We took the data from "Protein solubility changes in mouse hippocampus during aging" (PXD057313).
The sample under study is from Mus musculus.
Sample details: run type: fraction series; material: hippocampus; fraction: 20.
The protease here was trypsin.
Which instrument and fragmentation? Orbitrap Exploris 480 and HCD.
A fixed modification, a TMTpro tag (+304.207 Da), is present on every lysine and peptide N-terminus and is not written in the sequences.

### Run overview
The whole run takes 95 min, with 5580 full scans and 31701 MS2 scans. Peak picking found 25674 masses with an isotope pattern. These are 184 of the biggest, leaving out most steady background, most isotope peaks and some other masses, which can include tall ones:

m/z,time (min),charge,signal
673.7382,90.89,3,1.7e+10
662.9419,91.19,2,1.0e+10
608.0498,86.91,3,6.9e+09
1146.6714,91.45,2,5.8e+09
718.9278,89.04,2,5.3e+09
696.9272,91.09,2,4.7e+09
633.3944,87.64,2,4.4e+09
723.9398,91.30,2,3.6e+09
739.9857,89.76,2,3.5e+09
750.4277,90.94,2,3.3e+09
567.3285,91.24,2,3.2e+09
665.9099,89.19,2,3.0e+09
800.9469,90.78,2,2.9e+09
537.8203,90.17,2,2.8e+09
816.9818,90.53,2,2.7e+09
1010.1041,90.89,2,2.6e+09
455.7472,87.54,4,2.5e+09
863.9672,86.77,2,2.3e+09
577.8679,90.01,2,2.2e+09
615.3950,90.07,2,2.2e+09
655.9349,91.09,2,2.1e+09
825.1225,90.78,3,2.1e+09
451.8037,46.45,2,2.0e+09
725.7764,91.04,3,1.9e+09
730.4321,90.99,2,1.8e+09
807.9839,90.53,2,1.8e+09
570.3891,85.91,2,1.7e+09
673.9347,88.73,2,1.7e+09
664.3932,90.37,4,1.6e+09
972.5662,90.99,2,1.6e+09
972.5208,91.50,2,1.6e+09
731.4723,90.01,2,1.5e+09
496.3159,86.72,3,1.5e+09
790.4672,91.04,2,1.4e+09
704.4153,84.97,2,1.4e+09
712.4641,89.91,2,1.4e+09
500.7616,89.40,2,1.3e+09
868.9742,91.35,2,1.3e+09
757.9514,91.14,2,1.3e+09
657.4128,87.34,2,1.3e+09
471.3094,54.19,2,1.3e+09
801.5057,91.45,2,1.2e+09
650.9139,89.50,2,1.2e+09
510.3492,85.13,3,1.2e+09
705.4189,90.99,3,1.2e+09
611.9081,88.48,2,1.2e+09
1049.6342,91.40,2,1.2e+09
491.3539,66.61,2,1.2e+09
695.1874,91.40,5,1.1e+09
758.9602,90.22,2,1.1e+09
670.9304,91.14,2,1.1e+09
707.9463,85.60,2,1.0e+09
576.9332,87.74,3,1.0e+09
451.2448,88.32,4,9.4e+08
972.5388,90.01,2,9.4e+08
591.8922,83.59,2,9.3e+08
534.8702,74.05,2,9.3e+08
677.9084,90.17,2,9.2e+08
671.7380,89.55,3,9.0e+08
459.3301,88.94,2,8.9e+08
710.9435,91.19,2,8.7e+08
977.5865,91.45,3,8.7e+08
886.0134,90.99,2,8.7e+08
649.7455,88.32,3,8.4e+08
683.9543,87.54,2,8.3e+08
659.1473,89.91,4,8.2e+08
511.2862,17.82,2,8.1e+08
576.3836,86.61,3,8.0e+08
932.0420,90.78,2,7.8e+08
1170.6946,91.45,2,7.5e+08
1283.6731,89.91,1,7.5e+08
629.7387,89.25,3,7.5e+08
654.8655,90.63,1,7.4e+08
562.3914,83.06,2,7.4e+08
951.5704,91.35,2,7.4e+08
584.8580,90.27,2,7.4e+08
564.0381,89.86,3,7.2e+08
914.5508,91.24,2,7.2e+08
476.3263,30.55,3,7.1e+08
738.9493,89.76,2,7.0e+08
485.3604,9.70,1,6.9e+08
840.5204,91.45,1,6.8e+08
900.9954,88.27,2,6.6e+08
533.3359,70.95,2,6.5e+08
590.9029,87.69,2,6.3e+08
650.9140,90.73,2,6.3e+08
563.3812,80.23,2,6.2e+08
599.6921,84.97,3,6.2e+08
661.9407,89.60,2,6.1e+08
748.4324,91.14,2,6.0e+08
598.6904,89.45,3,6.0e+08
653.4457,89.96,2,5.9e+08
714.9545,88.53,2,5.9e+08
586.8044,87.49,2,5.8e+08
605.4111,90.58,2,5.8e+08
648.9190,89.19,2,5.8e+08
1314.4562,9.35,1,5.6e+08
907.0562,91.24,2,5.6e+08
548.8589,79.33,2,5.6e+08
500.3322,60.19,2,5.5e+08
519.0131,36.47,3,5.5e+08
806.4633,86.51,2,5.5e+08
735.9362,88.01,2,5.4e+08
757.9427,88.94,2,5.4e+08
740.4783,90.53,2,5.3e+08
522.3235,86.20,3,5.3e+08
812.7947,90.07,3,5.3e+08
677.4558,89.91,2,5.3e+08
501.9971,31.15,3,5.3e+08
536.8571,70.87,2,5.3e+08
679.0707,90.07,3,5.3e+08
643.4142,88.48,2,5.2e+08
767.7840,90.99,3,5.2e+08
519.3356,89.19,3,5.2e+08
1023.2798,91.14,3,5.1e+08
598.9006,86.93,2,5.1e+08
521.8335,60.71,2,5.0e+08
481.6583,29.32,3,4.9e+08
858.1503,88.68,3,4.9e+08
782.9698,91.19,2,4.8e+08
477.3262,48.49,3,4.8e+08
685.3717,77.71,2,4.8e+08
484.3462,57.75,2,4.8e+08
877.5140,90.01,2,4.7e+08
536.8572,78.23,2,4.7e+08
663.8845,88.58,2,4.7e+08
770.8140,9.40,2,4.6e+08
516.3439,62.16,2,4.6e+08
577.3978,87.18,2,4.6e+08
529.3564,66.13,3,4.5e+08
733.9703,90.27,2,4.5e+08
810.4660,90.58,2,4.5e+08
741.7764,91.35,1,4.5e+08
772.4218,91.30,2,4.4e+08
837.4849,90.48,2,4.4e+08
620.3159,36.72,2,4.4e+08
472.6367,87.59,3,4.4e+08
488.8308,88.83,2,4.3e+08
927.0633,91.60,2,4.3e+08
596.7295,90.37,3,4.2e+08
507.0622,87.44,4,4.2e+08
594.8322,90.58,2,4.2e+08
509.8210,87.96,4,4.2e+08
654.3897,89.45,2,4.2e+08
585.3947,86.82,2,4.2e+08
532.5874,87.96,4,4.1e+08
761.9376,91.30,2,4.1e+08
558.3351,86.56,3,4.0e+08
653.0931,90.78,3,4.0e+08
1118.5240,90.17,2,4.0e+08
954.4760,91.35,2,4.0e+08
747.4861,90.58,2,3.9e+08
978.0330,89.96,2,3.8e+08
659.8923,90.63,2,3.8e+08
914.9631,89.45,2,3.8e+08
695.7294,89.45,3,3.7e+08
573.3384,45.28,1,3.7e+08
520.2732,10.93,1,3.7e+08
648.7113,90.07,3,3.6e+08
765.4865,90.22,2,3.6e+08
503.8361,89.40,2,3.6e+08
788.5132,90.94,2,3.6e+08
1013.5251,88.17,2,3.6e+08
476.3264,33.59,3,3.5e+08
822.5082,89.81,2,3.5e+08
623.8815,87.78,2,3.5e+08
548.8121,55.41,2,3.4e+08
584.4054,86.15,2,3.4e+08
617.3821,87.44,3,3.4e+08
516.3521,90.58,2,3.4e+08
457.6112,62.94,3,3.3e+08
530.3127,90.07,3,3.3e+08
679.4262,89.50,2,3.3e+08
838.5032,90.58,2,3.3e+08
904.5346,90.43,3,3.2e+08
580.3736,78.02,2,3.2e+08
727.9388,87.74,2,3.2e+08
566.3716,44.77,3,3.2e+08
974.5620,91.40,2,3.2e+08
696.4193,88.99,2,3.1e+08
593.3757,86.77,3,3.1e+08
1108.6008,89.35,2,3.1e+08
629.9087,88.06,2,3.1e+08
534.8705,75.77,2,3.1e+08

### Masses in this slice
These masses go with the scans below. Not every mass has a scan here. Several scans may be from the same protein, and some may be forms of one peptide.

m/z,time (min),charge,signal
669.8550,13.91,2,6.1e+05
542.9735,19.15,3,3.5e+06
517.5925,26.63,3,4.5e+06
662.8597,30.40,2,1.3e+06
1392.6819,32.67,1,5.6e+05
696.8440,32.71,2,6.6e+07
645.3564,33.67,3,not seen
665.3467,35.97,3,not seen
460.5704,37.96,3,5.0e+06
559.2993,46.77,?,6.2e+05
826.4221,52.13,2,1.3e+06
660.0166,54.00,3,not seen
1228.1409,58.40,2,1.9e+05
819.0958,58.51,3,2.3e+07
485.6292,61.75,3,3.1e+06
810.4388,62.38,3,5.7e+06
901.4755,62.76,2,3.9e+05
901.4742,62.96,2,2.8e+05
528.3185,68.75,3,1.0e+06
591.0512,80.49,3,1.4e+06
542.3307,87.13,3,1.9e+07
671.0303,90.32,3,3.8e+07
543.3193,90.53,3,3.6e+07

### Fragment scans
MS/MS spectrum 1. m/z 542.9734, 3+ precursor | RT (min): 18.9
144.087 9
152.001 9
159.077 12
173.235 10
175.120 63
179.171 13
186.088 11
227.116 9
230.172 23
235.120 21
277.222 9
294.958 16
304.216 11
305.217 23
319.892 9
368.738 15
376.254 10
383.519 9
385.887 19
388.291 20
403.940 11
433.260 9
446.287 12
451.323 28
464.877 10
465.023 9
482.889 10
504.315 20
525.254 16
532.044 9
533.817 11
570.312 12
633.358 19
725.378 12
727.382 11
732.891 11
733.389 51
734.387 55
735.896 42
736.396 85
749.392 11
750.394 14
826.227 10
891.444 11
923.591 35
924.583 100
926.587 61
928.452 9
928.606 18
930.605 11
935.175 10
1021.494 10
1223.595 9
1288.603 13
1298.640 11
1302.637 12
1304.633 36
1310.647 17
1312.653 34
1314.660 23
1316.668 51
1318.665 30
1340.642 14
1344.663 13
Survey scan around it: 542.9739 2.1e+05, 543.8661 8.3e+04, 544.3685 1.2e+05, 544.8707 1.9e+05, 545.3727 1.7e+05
Identified fragments: 175.120 (y1), 304.216 (y2++), 305.217 (cleaved tag), 368.738 (y3++), 376.254 (b1), 433.260 (y4++), 504.315 (b2), 633.358 (b3), 891.444 (b5)
Matches:
#1 AQEEEEKR (0.90)

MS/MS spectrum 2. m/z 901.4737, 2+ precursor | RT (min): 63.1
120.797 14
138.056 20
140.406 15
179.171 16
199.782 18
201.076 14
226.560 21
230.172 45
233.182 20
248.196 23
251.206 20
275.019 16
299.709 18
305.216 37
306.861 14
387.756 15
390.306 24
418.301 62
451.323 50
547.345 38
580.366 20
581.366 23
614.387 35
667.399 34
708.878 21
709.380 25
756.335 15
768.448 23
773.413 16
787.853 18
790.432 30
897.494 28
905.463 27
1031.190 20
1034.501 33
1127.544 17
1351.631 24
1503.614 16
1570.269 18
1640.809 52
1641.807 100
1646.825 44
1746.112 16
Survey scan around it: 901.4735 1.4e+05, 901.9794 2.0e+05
Identified fragments: 305.216 (cleaved tag), 390.306 (a1), 418.301 (b1), 451.323 (y1), 547.345 (b2), 580.366 (y2), 667.399 (y3), 768.448 (y4), 773.413 (b4-NH3), 790.432 (b4), 897.494 (y5), 905.463 (b5), 1034.501 (b6), 1127.544 (y7), 1351.631 (b9)
Matches:
#1 LEQDDETSEK (0.99)

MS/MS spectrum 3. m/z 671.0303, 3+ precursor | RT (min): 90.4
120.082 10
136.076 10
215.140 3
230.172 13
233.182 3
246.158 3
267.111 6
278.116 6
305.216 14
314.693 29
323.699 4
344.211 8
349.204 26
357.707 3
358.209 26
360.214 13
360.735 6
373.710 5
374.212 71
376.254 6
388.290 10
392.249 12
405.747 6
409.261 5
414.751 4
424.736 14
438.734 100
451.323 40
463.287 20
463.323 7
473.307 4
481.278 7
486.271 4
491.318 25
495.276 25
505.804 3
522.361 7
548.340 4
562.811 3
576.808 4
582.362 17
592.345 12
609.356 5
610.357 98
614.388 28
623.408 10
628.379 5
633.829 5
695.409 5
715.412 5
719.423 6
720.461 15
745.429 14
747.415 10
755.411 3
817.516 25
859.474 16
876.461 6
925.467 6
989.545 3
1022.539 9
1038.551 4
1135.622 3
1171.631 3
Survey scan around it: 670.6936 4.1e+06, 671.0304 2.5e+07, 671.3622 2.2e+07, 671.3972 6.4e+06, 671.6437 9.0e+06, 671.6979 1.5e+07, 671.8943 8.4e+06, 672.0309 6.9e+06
Identified fragments: 120.082 (immonium F), 136.076 (immonium Y), 267.111 (internal-HE), 278.116 (internal-YN), 305.216 (cleaved tag), 374.212 (b4++), 376.254 (b1), 438.734 (b5++), 451.323 (y1), 463.287 (b2), 486.271 (b6-H2O++), 495.276 (b6++), 576.808 (b7++), 582.362 (a3), 592.345 (b3-H2O), 610.357 (b3), 614.388 (y2), 633.829 (b8++), 719.423 (a4), 745.429 (y3), 747.415 (b4), 859.474 (y4), 876.461 (b5), 989.545 (b6), 1022.539 (y5), 1135.622 (y6)
Matches:
#1 ASFHELYNMYK (0.99)

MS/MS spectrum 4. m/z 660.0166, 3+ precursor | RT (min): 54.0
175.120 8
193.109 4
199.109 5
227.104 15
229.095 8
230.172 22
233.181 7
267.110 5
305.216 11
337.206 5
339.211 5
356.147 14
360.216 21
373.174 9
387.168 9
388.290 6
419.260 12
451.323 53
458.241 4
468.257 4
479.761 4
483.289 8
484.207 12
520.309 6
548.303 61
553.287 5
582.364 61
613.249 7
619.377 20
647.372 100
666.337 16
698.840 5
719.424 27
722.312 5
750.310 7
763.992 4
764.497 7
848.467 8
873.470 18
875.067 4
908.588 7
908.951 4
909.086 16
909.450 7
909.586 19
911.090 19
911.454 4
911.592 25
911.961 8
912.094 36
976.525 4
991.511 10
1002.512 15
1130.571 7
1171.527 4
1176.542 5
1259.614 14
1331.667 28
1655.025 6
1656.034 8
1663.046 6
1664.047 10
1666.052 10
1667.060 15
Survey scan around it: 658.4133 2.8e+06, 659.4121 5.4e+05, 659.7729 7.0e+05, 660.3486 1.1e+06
Identified fragments: 199.109 (internal-PE-CO), 227.104 (internal-PE), 267.110 (internal-EH), 305.216 (cleaved tag), 356.147 (internal-PEE), 360.216 (y3++), 419.260 (b1), 451.323 (y1), 479.761 (y5-H2O++), 484.207 (internal-PEEQ), 520.309 (a2), 548.303 (b2), 553.287 (y6++), 582.364 (y2), 613.249 (internal-PEEQE), 619.377 (a3), 647.372 (b3), 666.337 (y8++), 698.840 (b9++), 719.424 (y3), 750.310 (internal-PEEQEH), 848.467 (y4), 873.470 (b5), 976.525 (y5), 1002.512 (b6), 1130.571 (b7), 1259.614 (b8), 1331.667 (y8)
Matches:
#1 NEVPEEQEHMK (0.99)

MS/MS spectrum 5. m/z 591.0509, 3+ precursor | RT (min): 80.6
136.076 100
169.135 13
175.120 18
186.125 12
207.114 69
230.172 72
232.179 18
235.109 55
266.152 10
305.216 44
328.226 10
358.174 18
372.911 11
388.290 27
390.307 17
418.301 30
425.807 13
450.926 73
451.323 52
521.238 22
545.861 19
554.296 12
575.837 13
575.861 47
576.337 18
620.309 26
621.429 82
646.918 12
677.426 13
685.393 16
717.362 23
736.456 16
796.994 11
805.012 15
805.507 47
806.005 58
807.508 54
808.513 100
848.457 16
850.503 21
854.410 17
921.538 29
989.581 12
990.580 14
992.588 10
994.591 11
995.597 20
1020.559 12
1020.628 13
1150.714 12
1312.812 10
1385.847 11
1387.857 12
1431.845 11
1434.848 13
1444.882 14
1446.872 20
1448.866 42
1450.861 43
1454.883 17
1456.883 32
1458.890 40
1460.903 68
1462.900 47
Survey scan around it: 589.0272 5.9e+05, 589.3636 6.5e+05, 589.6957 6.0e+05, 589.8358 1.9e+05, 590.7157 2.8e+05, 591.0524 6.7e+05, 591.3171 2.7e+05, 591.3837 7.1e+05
Identified fragments: 305.216 (cleaved tag), 390.307 (a1), 418.301 (b1), 425.807 (b2++), 451.323 (y1), 575.861 (b5++), 621.429 (y3), 677.426 (y7++), 736.456 (y4), 850.503 (y5), 921.538 (y6), 1150.714 (b5)
Matches:
#1 LKANDGLK (0.99)

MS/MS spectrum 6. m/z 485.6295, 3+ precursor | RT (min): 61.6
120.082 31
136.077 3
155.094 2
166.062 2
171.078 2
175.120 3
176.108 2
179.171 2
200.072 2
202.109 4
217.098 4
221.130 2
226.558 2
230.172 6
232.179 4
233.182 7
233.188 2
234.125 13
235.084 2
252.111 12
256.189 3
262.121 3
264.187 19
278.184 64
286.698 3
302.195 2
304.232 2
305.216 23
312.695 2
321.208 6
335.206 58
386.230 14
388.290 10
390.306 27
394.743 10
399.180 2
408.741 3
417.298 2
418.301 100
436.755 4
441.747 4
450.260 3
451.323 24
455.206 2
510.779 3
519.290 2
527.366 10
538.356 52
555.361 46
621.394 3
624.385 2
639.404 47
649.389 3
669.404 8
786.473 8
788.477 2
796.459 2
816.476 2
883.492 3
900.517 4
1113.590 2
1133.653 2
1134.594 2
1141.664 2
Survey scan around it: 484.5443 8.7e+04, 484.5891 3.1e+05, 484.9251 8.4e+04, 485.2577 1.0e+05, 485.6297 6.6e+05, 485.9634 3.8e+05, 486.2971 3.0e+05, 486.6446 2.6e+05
Identified fragments: 120.082 (immonium F), 234.125 (internal-NF-CO), 252.111 (internal-HN), 262.121 (internal-NF), 278.184 (b2++), 305.216 (cleaved tag), 335.206 (b3++), 390.306 (a1), 399.180 (internal-HNF), 408.741 (b4++), 418.301 (b1), 450.260 (b5-H2O++), 451.323 (y1), 510.779 (y6-NH3++), 519.290 (y6++), 527.366 (a2), 538.356 (y2), 555.361 (b2), 621.394 (y3-H2O), 639.404 (y3), 669.404 (b3), 786.473 (y4), 788.477 (a4), 816.476 (b4), 883.492 (y5-NH3), 900.517 (y5)
Matches:
#1 IHNFTSK (0.99)

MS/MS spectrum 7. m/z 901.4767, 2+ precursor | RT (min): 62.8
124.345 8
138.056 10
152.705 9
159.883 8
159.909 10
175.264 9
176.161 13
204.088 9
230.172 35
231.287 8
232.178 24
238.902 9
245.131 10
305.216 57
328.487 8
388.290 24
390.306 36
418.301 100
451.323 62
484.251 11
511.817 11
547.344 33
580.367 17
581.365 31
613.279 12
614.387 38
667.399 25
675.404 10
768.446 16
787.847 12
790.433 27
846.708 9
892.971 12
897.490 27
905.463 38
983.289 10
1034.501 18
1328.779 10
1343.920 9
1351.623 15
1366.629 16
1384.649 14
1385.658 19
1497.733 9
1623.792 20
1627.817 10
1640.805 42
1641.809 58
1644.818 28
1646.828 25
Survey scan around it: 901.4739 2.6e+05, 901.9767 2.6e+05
Same precursor as scan 2 and at about the same time. Recurring here: that scan's b5, b6, b9, y1, y2, y3, y4 and y5.
Identified fragments: 305.216 (cleaved tag), 390.306 (a1), 418.301 (b1), 451.323 (y1), 547.344 (b2), 580.367 (y2), 667.399 (y3), 675.404 (b3), 768.446 (y4), 790.433 (b4), 897.490 (y5), 905.463 (b5), 1034.501 (b6), 1351.623 (b9), 1366.629 (y9-H2O), 1384.649 (y9), 1385.658 (y9 M+1)
Matches:
#1 LEQDDETSEK (0.99)

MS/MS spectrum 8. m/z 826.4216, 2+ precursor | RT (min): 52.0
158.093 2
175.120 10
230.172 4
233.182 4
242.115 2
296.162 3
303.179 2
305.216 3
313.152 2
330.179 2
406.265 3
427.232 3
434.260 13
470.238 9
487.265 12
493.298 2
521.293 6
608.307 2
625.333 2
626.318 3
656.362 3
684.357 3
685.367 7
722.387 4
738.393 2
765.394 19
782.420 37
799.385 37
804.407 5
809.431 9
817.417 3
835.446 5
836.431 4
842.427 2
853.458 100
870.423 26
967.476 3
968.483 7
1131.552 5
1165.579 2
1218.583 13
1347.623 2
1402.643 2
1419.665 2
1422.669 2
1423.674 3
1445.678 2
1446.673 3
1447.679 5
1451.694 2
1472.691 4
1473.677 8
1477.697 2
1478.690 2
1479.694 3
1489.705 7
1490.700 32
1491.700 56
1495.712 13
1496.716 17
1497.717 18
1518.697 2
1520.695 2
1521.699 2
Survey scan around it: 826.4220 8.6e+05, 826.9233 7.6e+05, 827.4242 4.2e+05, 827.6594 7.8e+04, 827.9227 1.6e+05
Identified fragments: 158.093 (y1-NH3), 175.120 (y1), 242.115 (internal-PSG), 296.162 (internal-PPT), 303.179 (y3), 305.216 (cleaved tag), 313.152 (internal-PSGA), 406.265 (a1), 427.232 (y9++), 434.260 (b1), 470.238 (y5-NH3), 487.265 (y5), 493.298 (a2), 521.293 (b2), 656.362 (a3), 684.357 (b3), 685.367 (y7), 765.394 (y8-NH3), 782.420 (y8), 799.385 (b4), 817.417 (precursor-H2O++), 835.446 (y9-H2O), 836.431 (y9-NH3), 842.427 (a5), 853.458 (y9), 870.423 (b5), 967.476 (b6), 968.483 (y10), 1131.552 (y11), 1165.579 (b8), 1218.583 (y12)
Matches:
#1 ESYDAPPTPSGAR (0.99)

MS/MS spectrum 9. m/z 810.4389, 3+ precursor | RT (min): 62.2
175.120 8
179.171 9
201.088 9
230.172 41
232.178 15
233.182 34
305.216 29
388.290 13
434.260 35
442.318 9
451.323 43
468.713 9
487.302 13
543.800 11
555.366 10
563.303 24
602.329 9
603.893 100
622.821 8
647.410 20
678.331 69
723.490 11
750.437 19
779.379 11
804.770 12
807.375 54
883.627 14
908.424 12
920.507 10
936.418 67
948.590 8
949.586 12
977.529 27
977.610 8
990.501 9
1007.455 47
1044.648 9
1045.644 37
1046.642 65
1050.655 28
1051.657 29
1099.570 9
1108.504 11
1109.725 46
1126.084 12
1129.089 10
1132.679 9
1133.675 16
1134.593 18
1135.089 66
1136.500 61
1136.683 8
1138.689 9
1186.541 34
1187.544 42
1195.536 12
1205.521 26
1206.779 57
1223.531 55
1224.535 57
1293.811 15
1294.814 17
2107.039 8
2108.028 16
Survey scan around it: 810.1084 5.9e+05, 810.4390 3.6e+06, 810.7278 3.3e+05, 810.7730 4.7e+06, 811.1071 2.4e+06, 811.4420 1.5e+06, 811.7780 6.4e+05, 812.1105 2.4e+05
Identified fragments: 201.088 (internal-EA), 305.216 (cleaved tag), 434.260 (b1), 442.318 (y2++), 451.323 (y1), 555.366 (y4++), 563.303 (b2), 603.893 (y5++), 647.410 (y6++), 678.331 (b3), 779.379 (a4), 804.770 (precursor-NH3+++), 807.375 (b4), 883.627 (y2), 908.424 (a5), 936.418 (b5), 1007.455 (b6), 1108.504 (a7), 1109.725 (y4), 1136.500 (b7), 1195.536 (a8), 1205.521 (b8-H2O), 1206.779 (y5), 1223.531 (b8), 1224.535 (b8 M+1), 1293.811 (y6), 1294.814 (y6 M+1)
Matches:
#1 EEDEEAESPPEKK (0.99)

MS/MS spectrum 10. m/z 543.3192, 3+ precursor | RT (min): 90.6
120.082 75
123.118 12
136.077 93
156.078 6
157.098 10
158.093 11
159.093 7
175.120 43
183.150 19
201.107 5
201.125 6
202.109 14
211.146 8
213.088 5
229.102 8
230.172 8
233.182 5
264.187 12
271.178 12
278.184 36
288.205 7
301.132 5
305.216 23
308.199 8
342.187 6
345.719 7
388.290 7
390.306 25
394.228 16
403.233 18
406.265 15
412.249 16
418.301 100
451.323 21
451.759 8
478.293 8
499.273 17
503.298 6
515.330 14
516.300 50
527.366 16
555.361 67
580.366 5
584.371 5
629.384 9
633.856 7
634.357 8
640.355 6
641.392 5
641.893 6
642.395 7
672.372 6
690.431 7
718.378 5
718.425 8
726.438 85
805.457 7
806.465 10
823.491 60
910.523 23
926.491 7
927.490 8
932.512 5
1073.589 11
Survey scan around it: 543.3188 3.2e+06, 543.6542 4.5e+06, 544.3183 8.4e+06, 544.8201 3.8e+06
Identified fragments: 136.077 (immonium Y), 158.093 (y1-NH3), 175.120 (y1), 183.150 (internal-PL-CO), 201.107 (internal-PM-CO), 211.146 (internal-PL), 229.102 (internal-PM), 271.178 (y2-NH3), 278.184 (b2++), 288.205 (y2), 301.132 (internal-HY), 305.216 (cleaved tag), 308.199 (internal-PPL), 342.187 (internal-LPM), 390.306 (a1), 394.228 (b4-H2O++), 403.233 (b4++), 412.249 (y7++), 418.301 (b1), 451.759 (b5++), 499.273 (y4-NH3), 516.300 (y4), 527.366 (a2), 555.361 (b2), 629.384 (y5), 690.431 (a3), 718.425 (b3), 726.438 (y6), 805.457 (b4), 806.465 (y7-NH3), 823.491 (y7), 910.523 (y8), 1073.589 (y9)
Matches:
#1 IHYSPPLPMLR (0.99)

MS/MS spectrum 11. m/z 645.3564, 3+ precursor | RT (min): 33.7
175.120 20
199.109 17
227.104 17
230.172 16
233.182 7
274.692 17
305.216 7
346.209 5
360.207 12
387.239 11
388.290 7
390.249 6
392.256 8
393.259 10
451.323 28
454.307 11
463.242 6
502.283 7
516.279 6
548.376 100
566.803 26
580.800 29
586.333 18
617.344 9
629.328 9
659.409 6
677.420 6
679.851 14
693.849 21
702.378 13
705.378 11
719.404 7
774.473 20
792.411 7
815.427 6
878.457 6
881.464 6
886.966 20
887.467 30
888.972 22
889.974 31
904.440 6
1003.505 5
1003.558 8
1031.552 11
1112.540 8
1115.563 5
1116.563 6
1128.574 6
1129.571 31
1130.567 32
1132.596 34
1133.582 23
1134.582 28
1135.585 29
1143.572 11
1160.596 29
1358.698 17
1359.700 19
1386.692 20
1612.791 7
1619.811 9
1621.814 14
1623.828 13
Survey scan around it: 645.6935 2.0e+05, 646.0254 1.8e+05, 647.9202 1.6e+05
Identified fragments: 274.692 (y2++), 305.216 (cleaved tag), 360.207 (b3++), 451.323 (y1), 516.279 (b7++), 548.376 (y2), 580.800 (b8++), 629.328 (b9++), 659.409 (y3-H2O), 677.420 (y3), 693.849 (b10++), 702.378 (b3-NH3), 719.404 (b3), 774.473 (y4), 1003.558 (a7), 1031.552 (b7), 1132.596 (a8), 1143.572 (b8-NH3), 1160.596 (b8), 1358.698 (a10), 1359.700 (a10 M+1), 1386.692 (b10)
Matches:
#1 EREPGSAEPEPK (0.99)

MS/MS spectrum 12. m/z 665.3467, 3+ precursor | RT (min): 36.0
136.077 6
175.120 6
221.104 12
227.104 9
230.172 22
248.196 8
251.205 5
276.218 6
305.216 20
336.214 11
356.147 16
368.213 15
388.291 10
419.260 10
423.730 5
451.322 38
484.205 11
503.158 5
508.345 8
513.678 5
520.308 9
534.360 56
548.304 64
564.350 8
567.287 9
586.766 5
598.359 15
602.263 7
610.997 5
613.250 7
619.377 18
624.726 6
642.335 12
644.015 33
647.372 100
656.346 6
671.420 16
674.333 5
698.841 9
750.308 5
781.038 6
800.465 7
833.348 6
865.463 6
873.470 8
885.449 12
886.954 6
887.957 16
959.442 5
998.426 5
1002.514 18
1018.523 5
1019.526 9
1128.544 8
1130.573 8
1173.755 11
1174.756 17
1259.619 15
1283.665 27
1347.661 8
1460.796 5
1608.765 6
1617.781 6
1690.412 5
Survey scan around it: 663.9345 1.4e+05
Against scan 4, the neutral mass is about 15.99 Da heavier. The peaks in common include that scan's b2, b3, b5, b6, b7, b8, b9++ and y1. Shifted by that mass, divided by the ion's charge: that scan's y2 to 598.359, y3++ to 368.213, y8 to 1347.661, y8++ to 674.333.
Identified fragments: 227.104 (internal-PE), 305.216 (cleaved tag), 336.214 (y3-CH4SO++), 356.147 (internal-PEE), 368.213 (y3++), 419.260 (b1), 423.730 (y4-H2O++), 451.322 (y1), 484.205 (internal-PEEQ), 520.308 (a2), 534.360 (y2-CH4SO), 548.304 (b2), 598.359 (y2), 613.250 (internal-PEEQE), 619.377 (a3), 642.335 (y8-CH4SO++), 644.015 (precursor-CH4SO+++), 647.372 (b3), 671.420 (y3-CH4SO), 674.333 (y8++), 698.841 (b9++), 750.308 (internal-PEEQEH), 800.465 (y4-CH4SO), 873.470 (b5), 1002.514 (b6), 1130.573 (b7), 1259.619 (b8), 1283.665 (y8-CH4SO), 1347.661 (y8)
Matches:
#1 NEVPEEQEHM[Oxidation]K (0.99)

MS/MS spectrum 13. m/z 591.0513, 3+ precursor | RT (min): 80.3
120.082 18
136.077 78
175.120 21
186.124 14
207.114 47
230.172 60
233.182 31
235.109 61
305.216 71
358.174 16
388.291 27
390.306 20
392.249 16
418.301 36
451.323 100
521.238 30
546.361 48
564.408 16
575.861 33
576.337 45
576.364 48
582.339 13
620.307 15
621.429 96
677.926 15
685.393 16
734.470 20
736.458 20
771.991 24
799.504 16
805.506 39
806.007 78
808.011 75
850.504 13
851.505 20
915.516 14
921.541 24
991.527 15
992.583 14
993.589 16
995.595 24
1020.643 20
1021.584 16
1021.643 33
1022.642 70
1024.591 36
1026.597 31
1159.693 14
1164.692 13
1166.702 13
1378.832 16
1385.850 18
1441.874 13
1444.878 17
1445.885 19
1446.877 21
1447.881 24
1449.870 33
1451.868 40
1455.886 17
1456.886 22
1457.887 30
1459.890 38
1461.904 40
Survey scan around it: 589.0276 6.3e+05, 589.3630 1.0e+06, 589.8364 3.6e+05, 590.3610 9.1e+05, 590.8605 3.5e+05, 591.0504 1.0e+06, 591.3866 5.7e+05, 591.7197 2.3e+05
Same precursor as scan 5 and at about the same time. Shared peaks include scan 5's b1, b5++, y1, y3, y4, y5 and y6.
Identified fragments: 305.216 (cleaved tag), 390.306 (a1), 418.301 (b1), 451.323 (y1), 564.408 (y2), 575.861 (b5++), 621.429 (y3), 736.458 (y4), 850.504 (y5), 921.541 (y6)
Matches:
#1 LKANDGLK (0.99)

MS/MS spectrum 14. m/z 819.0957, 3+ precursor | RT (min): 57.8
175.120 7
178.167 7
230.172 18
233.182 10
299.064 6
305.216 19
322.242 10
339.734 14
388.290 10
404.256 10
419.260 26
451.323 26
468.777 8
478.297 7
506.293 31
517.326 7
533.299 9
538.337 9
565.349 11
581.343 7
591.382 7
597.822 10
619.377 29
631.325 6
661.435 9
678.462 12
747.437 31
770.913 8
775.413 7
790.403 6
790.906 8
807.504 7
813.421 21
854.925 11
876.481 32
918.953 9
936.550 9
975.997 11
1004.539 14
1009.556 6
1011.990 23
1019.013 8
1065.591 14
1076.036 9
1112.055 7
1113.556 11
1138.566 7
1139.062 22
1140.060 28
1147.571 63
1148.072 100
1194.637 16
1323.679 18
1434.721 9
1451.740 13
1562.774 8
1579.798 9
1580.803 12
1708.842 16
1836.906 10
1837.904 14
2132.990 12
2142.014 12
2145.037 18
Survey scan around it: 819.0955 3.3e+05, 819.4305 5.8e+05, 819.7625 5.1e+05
Identified fragments: 305.216 (cleaved tag), 339.734 (y3++), 404.256 (y4++), 419.260 (b1), 451.323 (y1), 468.777 (y5++), 478.297 (a2), 506.293 (b2), 533.299 (y6++), 591.382 (a3), 597.822 (y7++), 619.377 (b3), 661.435 (y3-NH3), 678.462 (y3), 747.437 (b4), 790.403 (y10++), 790.906 (y10++ M+1), 807.504 (y4), 813.421 (precursor-NH3+++), 854.925 (y11++), 876.481 (b5), 918.953 (y12++), 936.550 (y5), 1004.539 (b6), 1019.013 (y14++), 1065.591 (y6), 1194.637 (y7), 1323.679 (y8), 1434.721 (y9-NH3), 1451.740 (y9), 1562.774 (y10-NH3), 1579.798 (y10), 1580.803 (y10 M+1), 1708.842 (y11), 1836.906 (y12), 1837.904 (y12 M+1)
Matches:
#1 NSLQEQQEEEEEARK (0.99)

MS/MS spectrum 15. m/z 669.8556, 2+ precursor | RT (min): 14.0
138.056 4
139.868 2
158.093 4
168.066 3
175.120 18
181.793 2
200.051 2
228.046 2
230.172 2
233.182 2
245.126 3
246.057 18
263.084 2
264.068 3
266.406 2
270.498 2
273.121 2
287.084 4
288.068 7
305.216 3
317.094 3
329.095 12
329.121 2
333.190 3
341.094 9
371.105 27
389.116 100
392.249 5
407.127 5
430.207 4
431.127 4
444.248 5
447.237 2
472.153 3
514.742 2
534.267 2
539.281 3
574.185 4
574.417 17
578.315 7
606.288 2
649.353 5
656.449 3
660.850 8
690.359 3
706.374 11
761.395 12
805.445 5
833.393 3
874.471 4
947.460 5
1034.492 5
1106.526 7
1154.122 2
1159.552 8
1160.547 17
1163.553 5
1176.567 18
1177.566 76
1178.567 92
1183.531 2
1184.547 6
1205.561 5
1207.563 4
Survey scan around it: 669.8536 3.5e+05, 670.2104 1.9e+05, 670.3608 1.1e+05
Identified fragments: 158.093 (y1-NH3), 175.120 (y1), 245.126 (y2-NH3), 305.216 (cleaved tag), 333.190 (y3), 392.249 (b1), 430.207 (y4-NH3), 447.237 (y4), 534.267 (y5), 578.315 (b3), 649.353 (b4), 660.850 (precursor-H2O++), 690.359 (y7), 706.374 (b5), 761.395 (y8), 805.445 (b6), 874.471 (b7-H2O), 947.460 (y10)
Matches:
#1 SGEAGVSNASR (0.99)

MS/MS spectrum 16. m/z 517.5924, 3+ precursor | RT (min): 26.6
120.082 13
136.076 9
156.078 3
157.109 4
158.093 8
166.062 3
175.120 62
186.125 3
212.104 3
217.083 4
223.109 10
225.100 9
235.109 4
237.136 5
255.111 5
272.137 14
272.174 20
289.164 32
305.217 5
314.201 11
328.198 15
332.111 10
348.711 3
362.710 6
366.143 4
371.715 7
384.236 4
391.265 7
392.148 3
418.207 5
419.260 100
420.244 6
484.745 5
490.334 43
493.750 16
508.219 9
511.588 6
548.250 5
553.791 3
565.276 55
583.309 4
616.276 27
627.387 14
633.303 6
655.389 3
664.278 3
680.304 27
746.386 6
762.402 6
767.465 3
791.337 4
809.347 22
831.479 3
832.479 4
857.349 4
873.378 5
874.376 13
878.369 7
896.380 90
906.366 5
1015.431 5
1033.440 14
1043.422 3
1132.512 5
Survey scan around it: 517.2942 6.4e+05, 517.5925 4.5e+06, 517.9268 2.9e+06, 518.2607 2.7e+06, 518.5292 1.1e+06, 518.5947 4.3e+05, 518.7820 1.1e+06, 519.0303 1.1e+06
Identified fragments: 120.082 (immonium F), 157.109 (y1-H2O), 158.093 (y1-NH3), 175.120 (y1), 217.083 (internal-SE), 225.100 (internal-HS), 237.136 (internal-VH), 272.137 (y2-NH3), 289.164 (y2), 305.217 (cleaved tag), 328.198 (b3++), 332.111 (internal-SED), 362.710 (b4-H2O++), 371.715 (b4++), 391.265 (a1), 392.148 (internal-EDF), 418.207 (y3), 419.260 (b1), 484.745 (b6-H2O++), 490.334 (a2), 493.750 (b6++), 508.219 (y8-H2O++), 511.588 (precursor-H2O+++), 548.250 (y4-NH3), 565.276 (y4), 655.389 (b3), 680.304 (y5), 791.337 (y6-H2O), 809.347 (y6), 878.369 (y7-H2O), 896.380 (y7), 1015.431 (y8-H2O), 1033.440 (y8), 1132.512 (y9)
Matches:
#1 NVHSEDFENR (0.99)

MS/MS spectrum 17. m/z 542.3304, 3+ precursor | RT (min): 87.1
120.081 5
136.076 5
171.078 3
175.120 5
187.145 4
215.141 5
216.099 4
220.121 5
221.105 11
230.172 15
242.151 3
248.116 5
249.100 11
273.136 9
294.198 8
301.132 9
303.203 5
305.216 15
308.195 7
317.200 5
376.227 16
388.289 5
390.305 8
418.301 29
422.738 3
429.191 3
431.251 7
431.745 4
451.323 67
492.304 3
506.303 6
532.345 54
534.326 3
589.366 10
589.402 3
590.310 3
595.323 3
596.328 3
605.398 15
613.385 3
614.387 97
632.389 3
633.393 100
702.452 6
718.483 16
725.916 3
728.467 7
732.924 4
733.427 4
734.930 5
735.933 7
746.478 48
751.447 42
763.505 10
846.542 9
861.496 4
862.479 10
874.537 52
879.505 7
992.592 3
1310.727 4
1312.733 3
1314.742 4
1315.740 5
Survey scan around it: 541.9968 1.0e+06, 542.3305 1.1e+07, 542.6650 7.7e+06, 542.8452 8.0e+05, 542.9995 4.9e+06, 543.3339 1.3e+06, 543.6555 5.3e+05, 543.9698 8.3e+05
Identified fragments: 136.076 (immonium Y), 187.145 (internal-TL-CO), 215.141 (internal-TL), 216.099 (internal-NT), 242.151 (internal-LQ), 273.136 (internal-HY-CO), 301.132 (internal-HY), 305.216 (cleaved tag), 376.227 (y3++), 390.305 (a1), 418.301 (b1), 429.191 (internal-QHY), 431.745 (y4-NH3++), 451.323 (y1), 506.303 (b6++), 532.345 (b2), 605.398 (a3), 614.387 (y2), 633.393 (b3), 718.483 (a4), 728.467 (b4-H2O), 746.478 (b4), 751.447 (y3), 846.542 (a5), 861.496 (y4-H2O), 862.479 (y4-NH3), 874.537 (b5), 879.505 (y4), 992.592 (y5)
Matches:
#1 LNTLQHYK (0.99)

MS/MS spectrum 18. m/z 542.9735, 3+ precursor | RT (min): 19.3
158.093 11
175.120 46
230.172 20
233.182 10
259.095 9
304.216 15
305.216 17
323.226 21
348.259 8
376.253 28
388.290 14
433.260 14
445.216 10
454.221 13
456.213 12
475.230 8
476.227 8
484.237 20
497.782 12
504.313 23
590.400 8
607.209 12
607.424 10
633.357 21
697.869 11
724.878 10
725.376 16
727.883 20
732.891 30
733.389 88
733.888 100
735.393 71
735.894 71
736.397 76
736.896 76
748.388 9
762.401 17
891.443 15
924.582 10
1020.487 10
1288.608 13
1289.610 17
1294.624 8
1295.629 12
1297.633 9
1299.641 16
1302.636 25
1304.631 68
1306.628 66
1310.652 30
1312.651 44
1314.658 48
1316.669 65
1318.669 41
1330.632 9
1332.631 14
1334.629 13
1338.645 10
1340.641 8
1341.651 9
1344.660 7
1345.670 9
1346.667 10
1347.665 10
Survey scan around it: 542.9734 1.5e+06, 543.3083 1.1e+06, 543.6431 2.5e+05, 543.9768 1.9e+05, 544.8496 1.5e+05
Same precursor as scan 1 and at about the same time. Recurring here: that scan's b1, b2, b3, b5, y1, y2++ and y4++.
Identified fragments: 158.093 (y1-NH3), 175.120 (y1), 304.216 (y2++), 305.216 (cleaved tag), 348.259 (a1), 376.253 (b1), 433.260 (y4++), 497.782 (y5++), 504.313 (b2), 590.400 (y2-NH3), 607.424 (y2), 633.357 (b3), 762.401 (b4), 891.443 (b5), 1020.487 (b6)
Matches:
#1 AQEEEEKR (0.99)

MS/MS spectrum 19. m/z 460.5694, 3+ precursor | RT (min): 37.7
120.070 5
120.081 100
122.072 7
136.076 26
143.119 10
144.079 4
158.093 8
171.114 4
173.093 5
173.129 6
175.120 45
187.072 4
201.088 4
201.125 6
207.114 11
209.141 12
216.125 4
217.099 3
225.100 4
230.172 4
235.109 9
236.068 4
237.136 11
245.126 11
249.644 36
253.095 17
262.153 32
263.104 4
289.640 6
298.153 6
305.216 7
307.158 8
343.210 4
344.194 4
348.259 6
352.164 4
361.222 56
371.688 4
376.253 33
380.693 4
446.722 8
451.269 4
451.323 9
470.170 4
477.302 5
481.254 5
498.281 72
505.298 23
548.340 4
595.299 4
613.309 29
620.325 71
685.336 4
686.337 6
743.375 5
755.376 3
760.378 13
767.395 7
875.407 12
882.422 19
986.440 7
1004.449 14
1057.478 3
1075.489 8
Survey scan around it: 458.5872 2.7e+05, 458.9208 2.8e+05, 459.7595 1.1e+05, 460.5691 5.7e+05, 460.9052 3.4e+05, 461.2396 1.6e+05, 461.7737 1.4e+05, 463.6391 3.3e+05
Identified fragments: 120.081 (immonium F), 158.093 (y1-NH3), 175.120 (y1), 209.141 (internal-HV-CO), 225.100 (internal-DH-CO), 235.109 (internal-DF-CO), 237.136 (internal-HV), 245.126 (y2-NH3), 249.644 (y4++), 253.095 (internal-DH), 262.153 (y2), 263.104 (internal-DF), 298.153 (y5-H2O++), 305.216 (cleaved tag), 307.158 (y5++), 343.210 (y3-H2O), 344.194 (y3-NH3), 348.259 (a1), 352.164 (internal-DHV), 361.222 (y3), 371.688 (y6-H2O++), 376.253 (b1), 380.693 (y6++), 477.302 (a2), 481.254 (y4-NH3), 498.281 (y4), 505.298 (b2), 595.299 (y5-H2O), 613.309 (y5), 620.325 (b3), 760.378 (y6), 767.395 (b4), 875.407 (y7), 882.422 (b5), 986.440 (y8-H2O), 1004.449 (y8)
Matches:
#1 AEDFDHVSR (0.99)

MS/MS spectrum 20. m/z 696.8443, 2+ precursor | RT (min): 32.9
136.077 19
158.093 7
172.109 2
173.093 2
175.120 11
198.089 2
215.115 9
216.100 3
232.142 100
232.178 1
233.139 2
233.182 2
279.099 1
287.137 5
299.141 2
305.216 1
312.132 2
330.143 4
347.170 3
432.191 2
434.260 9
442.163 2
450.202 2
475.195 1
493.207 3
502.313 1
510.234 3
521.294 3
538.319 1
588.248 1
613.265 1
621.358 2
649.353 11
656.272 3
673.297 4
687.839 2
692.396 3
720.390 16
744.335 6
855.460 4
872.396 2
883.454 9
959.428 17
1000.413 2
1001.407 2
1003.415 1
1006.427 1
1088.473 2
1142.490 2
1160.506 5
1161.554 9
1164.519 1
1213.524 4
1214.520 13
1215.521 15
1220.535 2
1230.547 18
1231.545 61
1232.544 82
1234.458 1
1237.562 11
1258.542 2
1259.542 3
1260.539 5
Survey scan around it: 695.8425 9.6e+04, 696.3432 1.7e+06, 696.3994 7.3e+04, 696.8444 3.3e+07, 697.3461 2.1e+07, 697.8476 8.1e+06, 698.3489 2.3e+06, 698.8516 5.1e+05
Identified fragments: 136.077 (immonium Y), 158.093 (y1-NH3), 175.120 (y1), 198.089 (internal-SQ-H2O), 215.115 (y2-NH3), 216.100 (internal-SQ), 232.142 (y2), 279.099 (internal-YD), 287.137 (internal-SQA), 305.216 (cleaved tag), 330.143 (y3-NH3), 347.170 (y3), 434.260 (b1), 442.163 (internal-YYD), 450.202 (internal-SQAY), 493.207 (y4-NH3), 510.234 (y4), 521.294 (b2), 621.358 (a3), 649.353 (b3), 656.272 (y5-NH3), 673.297 (y5), 687.839 (precursor-H2O++), 692.396 (a4), 720.390 (b4), 744.335 (y6), 855.460 (a5), 872.396 (y7), 883.454 (b5), 959.428 (y8), 1161.554 (b7)
Matches:
#1 ESQAYYDGR (0.99)

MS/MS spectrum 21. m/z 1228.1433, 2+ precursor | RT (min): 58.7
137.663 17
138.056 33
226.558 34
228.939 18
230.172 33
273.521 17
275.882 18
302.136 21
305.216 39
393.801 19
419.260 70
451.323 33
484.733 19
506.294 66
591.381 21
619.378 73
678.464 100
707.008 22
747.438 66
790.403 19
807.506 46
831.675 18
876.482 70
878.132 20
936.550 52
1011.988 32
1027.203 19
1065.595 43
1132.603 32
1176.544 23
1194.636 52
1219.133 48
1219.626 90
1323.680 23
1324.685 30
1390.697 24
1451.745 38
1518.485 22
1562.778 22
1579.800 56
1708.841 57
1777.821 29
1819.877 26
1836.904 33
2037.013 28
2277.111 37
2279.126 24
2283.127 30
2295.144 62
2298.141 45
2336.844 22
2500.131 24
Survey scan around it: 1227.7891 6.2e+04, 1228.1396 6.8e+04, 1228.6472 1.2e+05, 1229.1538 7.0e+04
Same neutral mass as scan 14, at another charge. Recurring here: that scan's y6, y7, y8, y9, y10, y10++, y11 and y12.
Identified fragments: 305.216 (cleaved tag), 419.260 (b1), 451.323 (y1), 506.294 (b2), 591.381 (a3), 619.378 (b3), 678.464 (y3), 747.438 (b4), 790.403 (y10++), 807.506 (y4), 876.482 (b5), 936.550 (y5), 1065.595 (y6), 1132.603 (b7), 1194.636 (y7), 1219.133 (precursor-H2O++), 1219.626 (precursor-NH3++), 1323.680 (y8), 1324.685 (y8 M+1), 1390.697 (b9), 1451.745 (y9), 1562.778 (y10-NH3), 1579.800 (y10), 1708.841 (y11), 1777.821 (b12), 1819.877 (y12-NH3), 1836.904 (y12), 2037.013 (y14)
Matches:
#1 NSLQEQQEEEEEARK (0.99)

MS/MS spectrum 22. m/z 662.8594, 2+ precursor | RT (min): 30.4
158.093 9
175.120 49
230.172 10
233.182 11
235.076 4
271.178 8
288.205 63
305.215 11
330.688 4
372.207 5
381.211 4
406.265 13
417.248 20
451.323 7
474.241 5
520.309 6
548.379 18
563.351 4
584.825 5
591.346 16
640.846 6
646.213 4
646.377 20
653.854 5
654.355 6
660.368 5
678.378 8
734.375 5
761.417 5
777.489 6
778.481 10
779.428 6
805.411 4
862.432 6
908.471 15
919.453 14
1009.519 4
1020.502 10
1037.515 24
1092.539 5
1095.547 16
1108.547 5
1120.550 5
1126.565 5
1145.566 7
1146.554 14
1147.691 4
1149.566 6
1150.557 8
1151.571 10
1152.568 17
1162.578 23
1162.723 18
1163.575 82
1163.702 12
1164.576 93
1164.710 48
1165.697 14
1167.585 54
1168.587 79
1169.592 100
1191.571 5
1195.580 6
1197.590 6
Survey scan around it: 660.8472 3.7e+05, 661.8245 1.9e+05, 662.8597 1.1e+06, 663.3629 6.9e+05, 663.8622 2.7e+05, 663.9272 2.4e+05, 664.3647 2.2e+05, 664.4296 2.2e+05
Identified fragments: 158.093 (y1-NH3), 175.120 (y1), 271.178 (y2-NH3), 288.205 (y2), 305.215 (cleaved tag), 406.265 (b1), 417.248 (y3), 520.309 (b3), 563.351 (a4), 591.346 (b4), 653.854 (precursor-H2O++), 654.355 (precursor-H2O++ M+1), 660.368 (b5-H2O), 678.378 (b5), 734.375 (y6), 761.417 (b6-H2O), 779.428 (b6), 805.411 (y7), 862.432 (y8), 908.471 (b7), 919.453 (y9), 1009.519 (a8), 1037.515 (b8)
Matches:
#1 TGGASTEELR (0.99)

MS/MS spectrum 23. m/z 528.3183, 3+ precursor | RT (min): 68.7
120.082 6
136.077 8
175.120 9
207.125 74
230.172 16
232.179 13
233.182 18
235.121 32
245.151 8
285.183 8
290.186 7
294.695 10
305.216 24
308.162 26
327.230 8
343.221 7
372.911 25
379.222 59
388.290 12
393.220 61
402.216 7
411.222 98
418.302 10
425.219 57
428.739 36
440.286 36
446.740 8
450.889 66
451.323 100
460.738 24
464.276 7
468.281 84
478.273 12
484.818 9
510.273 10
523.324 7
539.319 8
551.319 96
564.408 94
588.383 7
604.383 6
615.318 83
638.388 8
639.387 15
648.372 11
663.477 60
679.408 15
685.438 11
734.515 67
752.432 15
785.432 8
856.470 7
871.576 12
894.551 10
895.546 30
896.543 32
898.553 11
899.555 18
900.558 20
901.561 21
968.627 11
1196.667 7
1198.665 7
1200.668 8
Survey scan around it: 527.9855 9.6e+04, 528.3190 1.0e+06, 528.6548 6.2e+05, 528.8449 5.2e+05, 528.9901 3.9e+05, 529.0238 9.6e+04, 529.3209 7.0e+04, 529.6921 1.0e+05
Identified fragments: 136.077 (immonium Y), 305.216 (cleaved tag), 425.219 (b4++), 440.286 (a1), 451.323 (y1), 460.738 (b5++), 468.281 (b1), 484.818 (y6++), 510.273 (b6++), 551.319 (b2-CH4SO), 564.408 (y2), 615.318 (b2), 648.372 (b3-CH4SO), 663.477 (y3), 734.515 (y4), 785.432 (b4-CH4SO), 856.470 (b5-CH4SO), 871.576 (y5), 968.627 (y6)
Matches:
#1 YM[Oxidation]PHAVLK (0.99)

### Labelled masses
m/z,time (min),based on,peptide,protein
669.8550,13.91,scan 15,SGEAGVSNASR,Phip
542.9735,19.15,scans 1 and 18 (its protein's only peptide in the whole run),AQEEEEKR,Ankrd34a (rests on one peptide)
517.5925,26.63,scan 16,NVHSEDFENR,Adnp
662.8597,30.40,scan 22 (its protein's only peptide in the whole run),TGGASTEELR,Sorcs3 (rests on one peptide)
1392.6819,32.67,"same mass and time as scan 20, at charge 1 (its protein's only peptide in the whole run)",ESQAYYDGR,Prnp (rests on one peptide)
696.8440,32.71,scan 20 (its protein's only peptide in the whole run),ESQAYYDGR,Prnp (rests on one peptide)
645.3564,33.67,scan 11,EREPGSAEPEPK,Otud4
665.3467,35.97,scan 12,NEVPEEQEHM[Oxidation]K,Agpat5
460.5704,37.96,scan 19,AEDFDHVSR,Otud4
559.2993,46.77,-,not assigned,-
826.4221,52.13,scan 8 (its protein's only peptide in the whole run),ESYDAPPTPSGAR,Wrnip1 (rests on one peptide)
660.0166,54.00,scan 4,NEVPEEQEHMK,Agpat5
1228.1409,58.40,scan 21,NSLQEQQEEEEEARK,Myh10
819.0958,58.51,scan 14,NSLQEQQEEEEEARK,Myh10
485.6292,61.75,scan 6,IHNFTSK,Adnp
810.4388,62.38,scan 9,EEDEEAESPPEKK,Nucks1
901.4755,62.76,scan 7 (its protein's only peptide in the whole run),LEQDDETSEK,Zfp62 (rests on one peptide)
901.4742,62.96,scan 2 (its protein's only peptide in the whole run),LEQDDETSEK,Zfp62 (rests on one peptide)
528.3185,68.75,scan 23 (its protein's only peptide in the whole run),YM[Oxidation]PHAVLK,Prpf8 (rests on one peptide)
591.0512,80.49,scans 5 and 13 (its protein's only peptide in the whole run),LKANDGLK,Ptprf (rests on one peptide)
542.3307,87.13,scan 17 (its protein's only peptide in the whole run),LNTLQHYK,Plxnb1 (or a close relative) (rests on one peptide)
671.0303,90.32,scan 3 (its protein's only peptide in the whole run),ASFHELYNMYK,Myo6 (rests on one peptide)
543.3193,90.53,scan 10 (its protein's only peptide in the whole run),IHYSPPLPMLR,Maob (rests on one peptide)

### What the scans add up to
- Scans 6 and 16: 2 peptides of Activity-dependent neuroprotector homeobox protein (Adnp, Q9Z103). These scans cover residues 95-104 and 483-489 of its 1108 residues.
- Scans 11 and 19: 2 peptides of OTU domain-containing protein 4 (Otud4, B2RRE7). These scans cover residues 426-434 and 965-976 of its 1107 residues.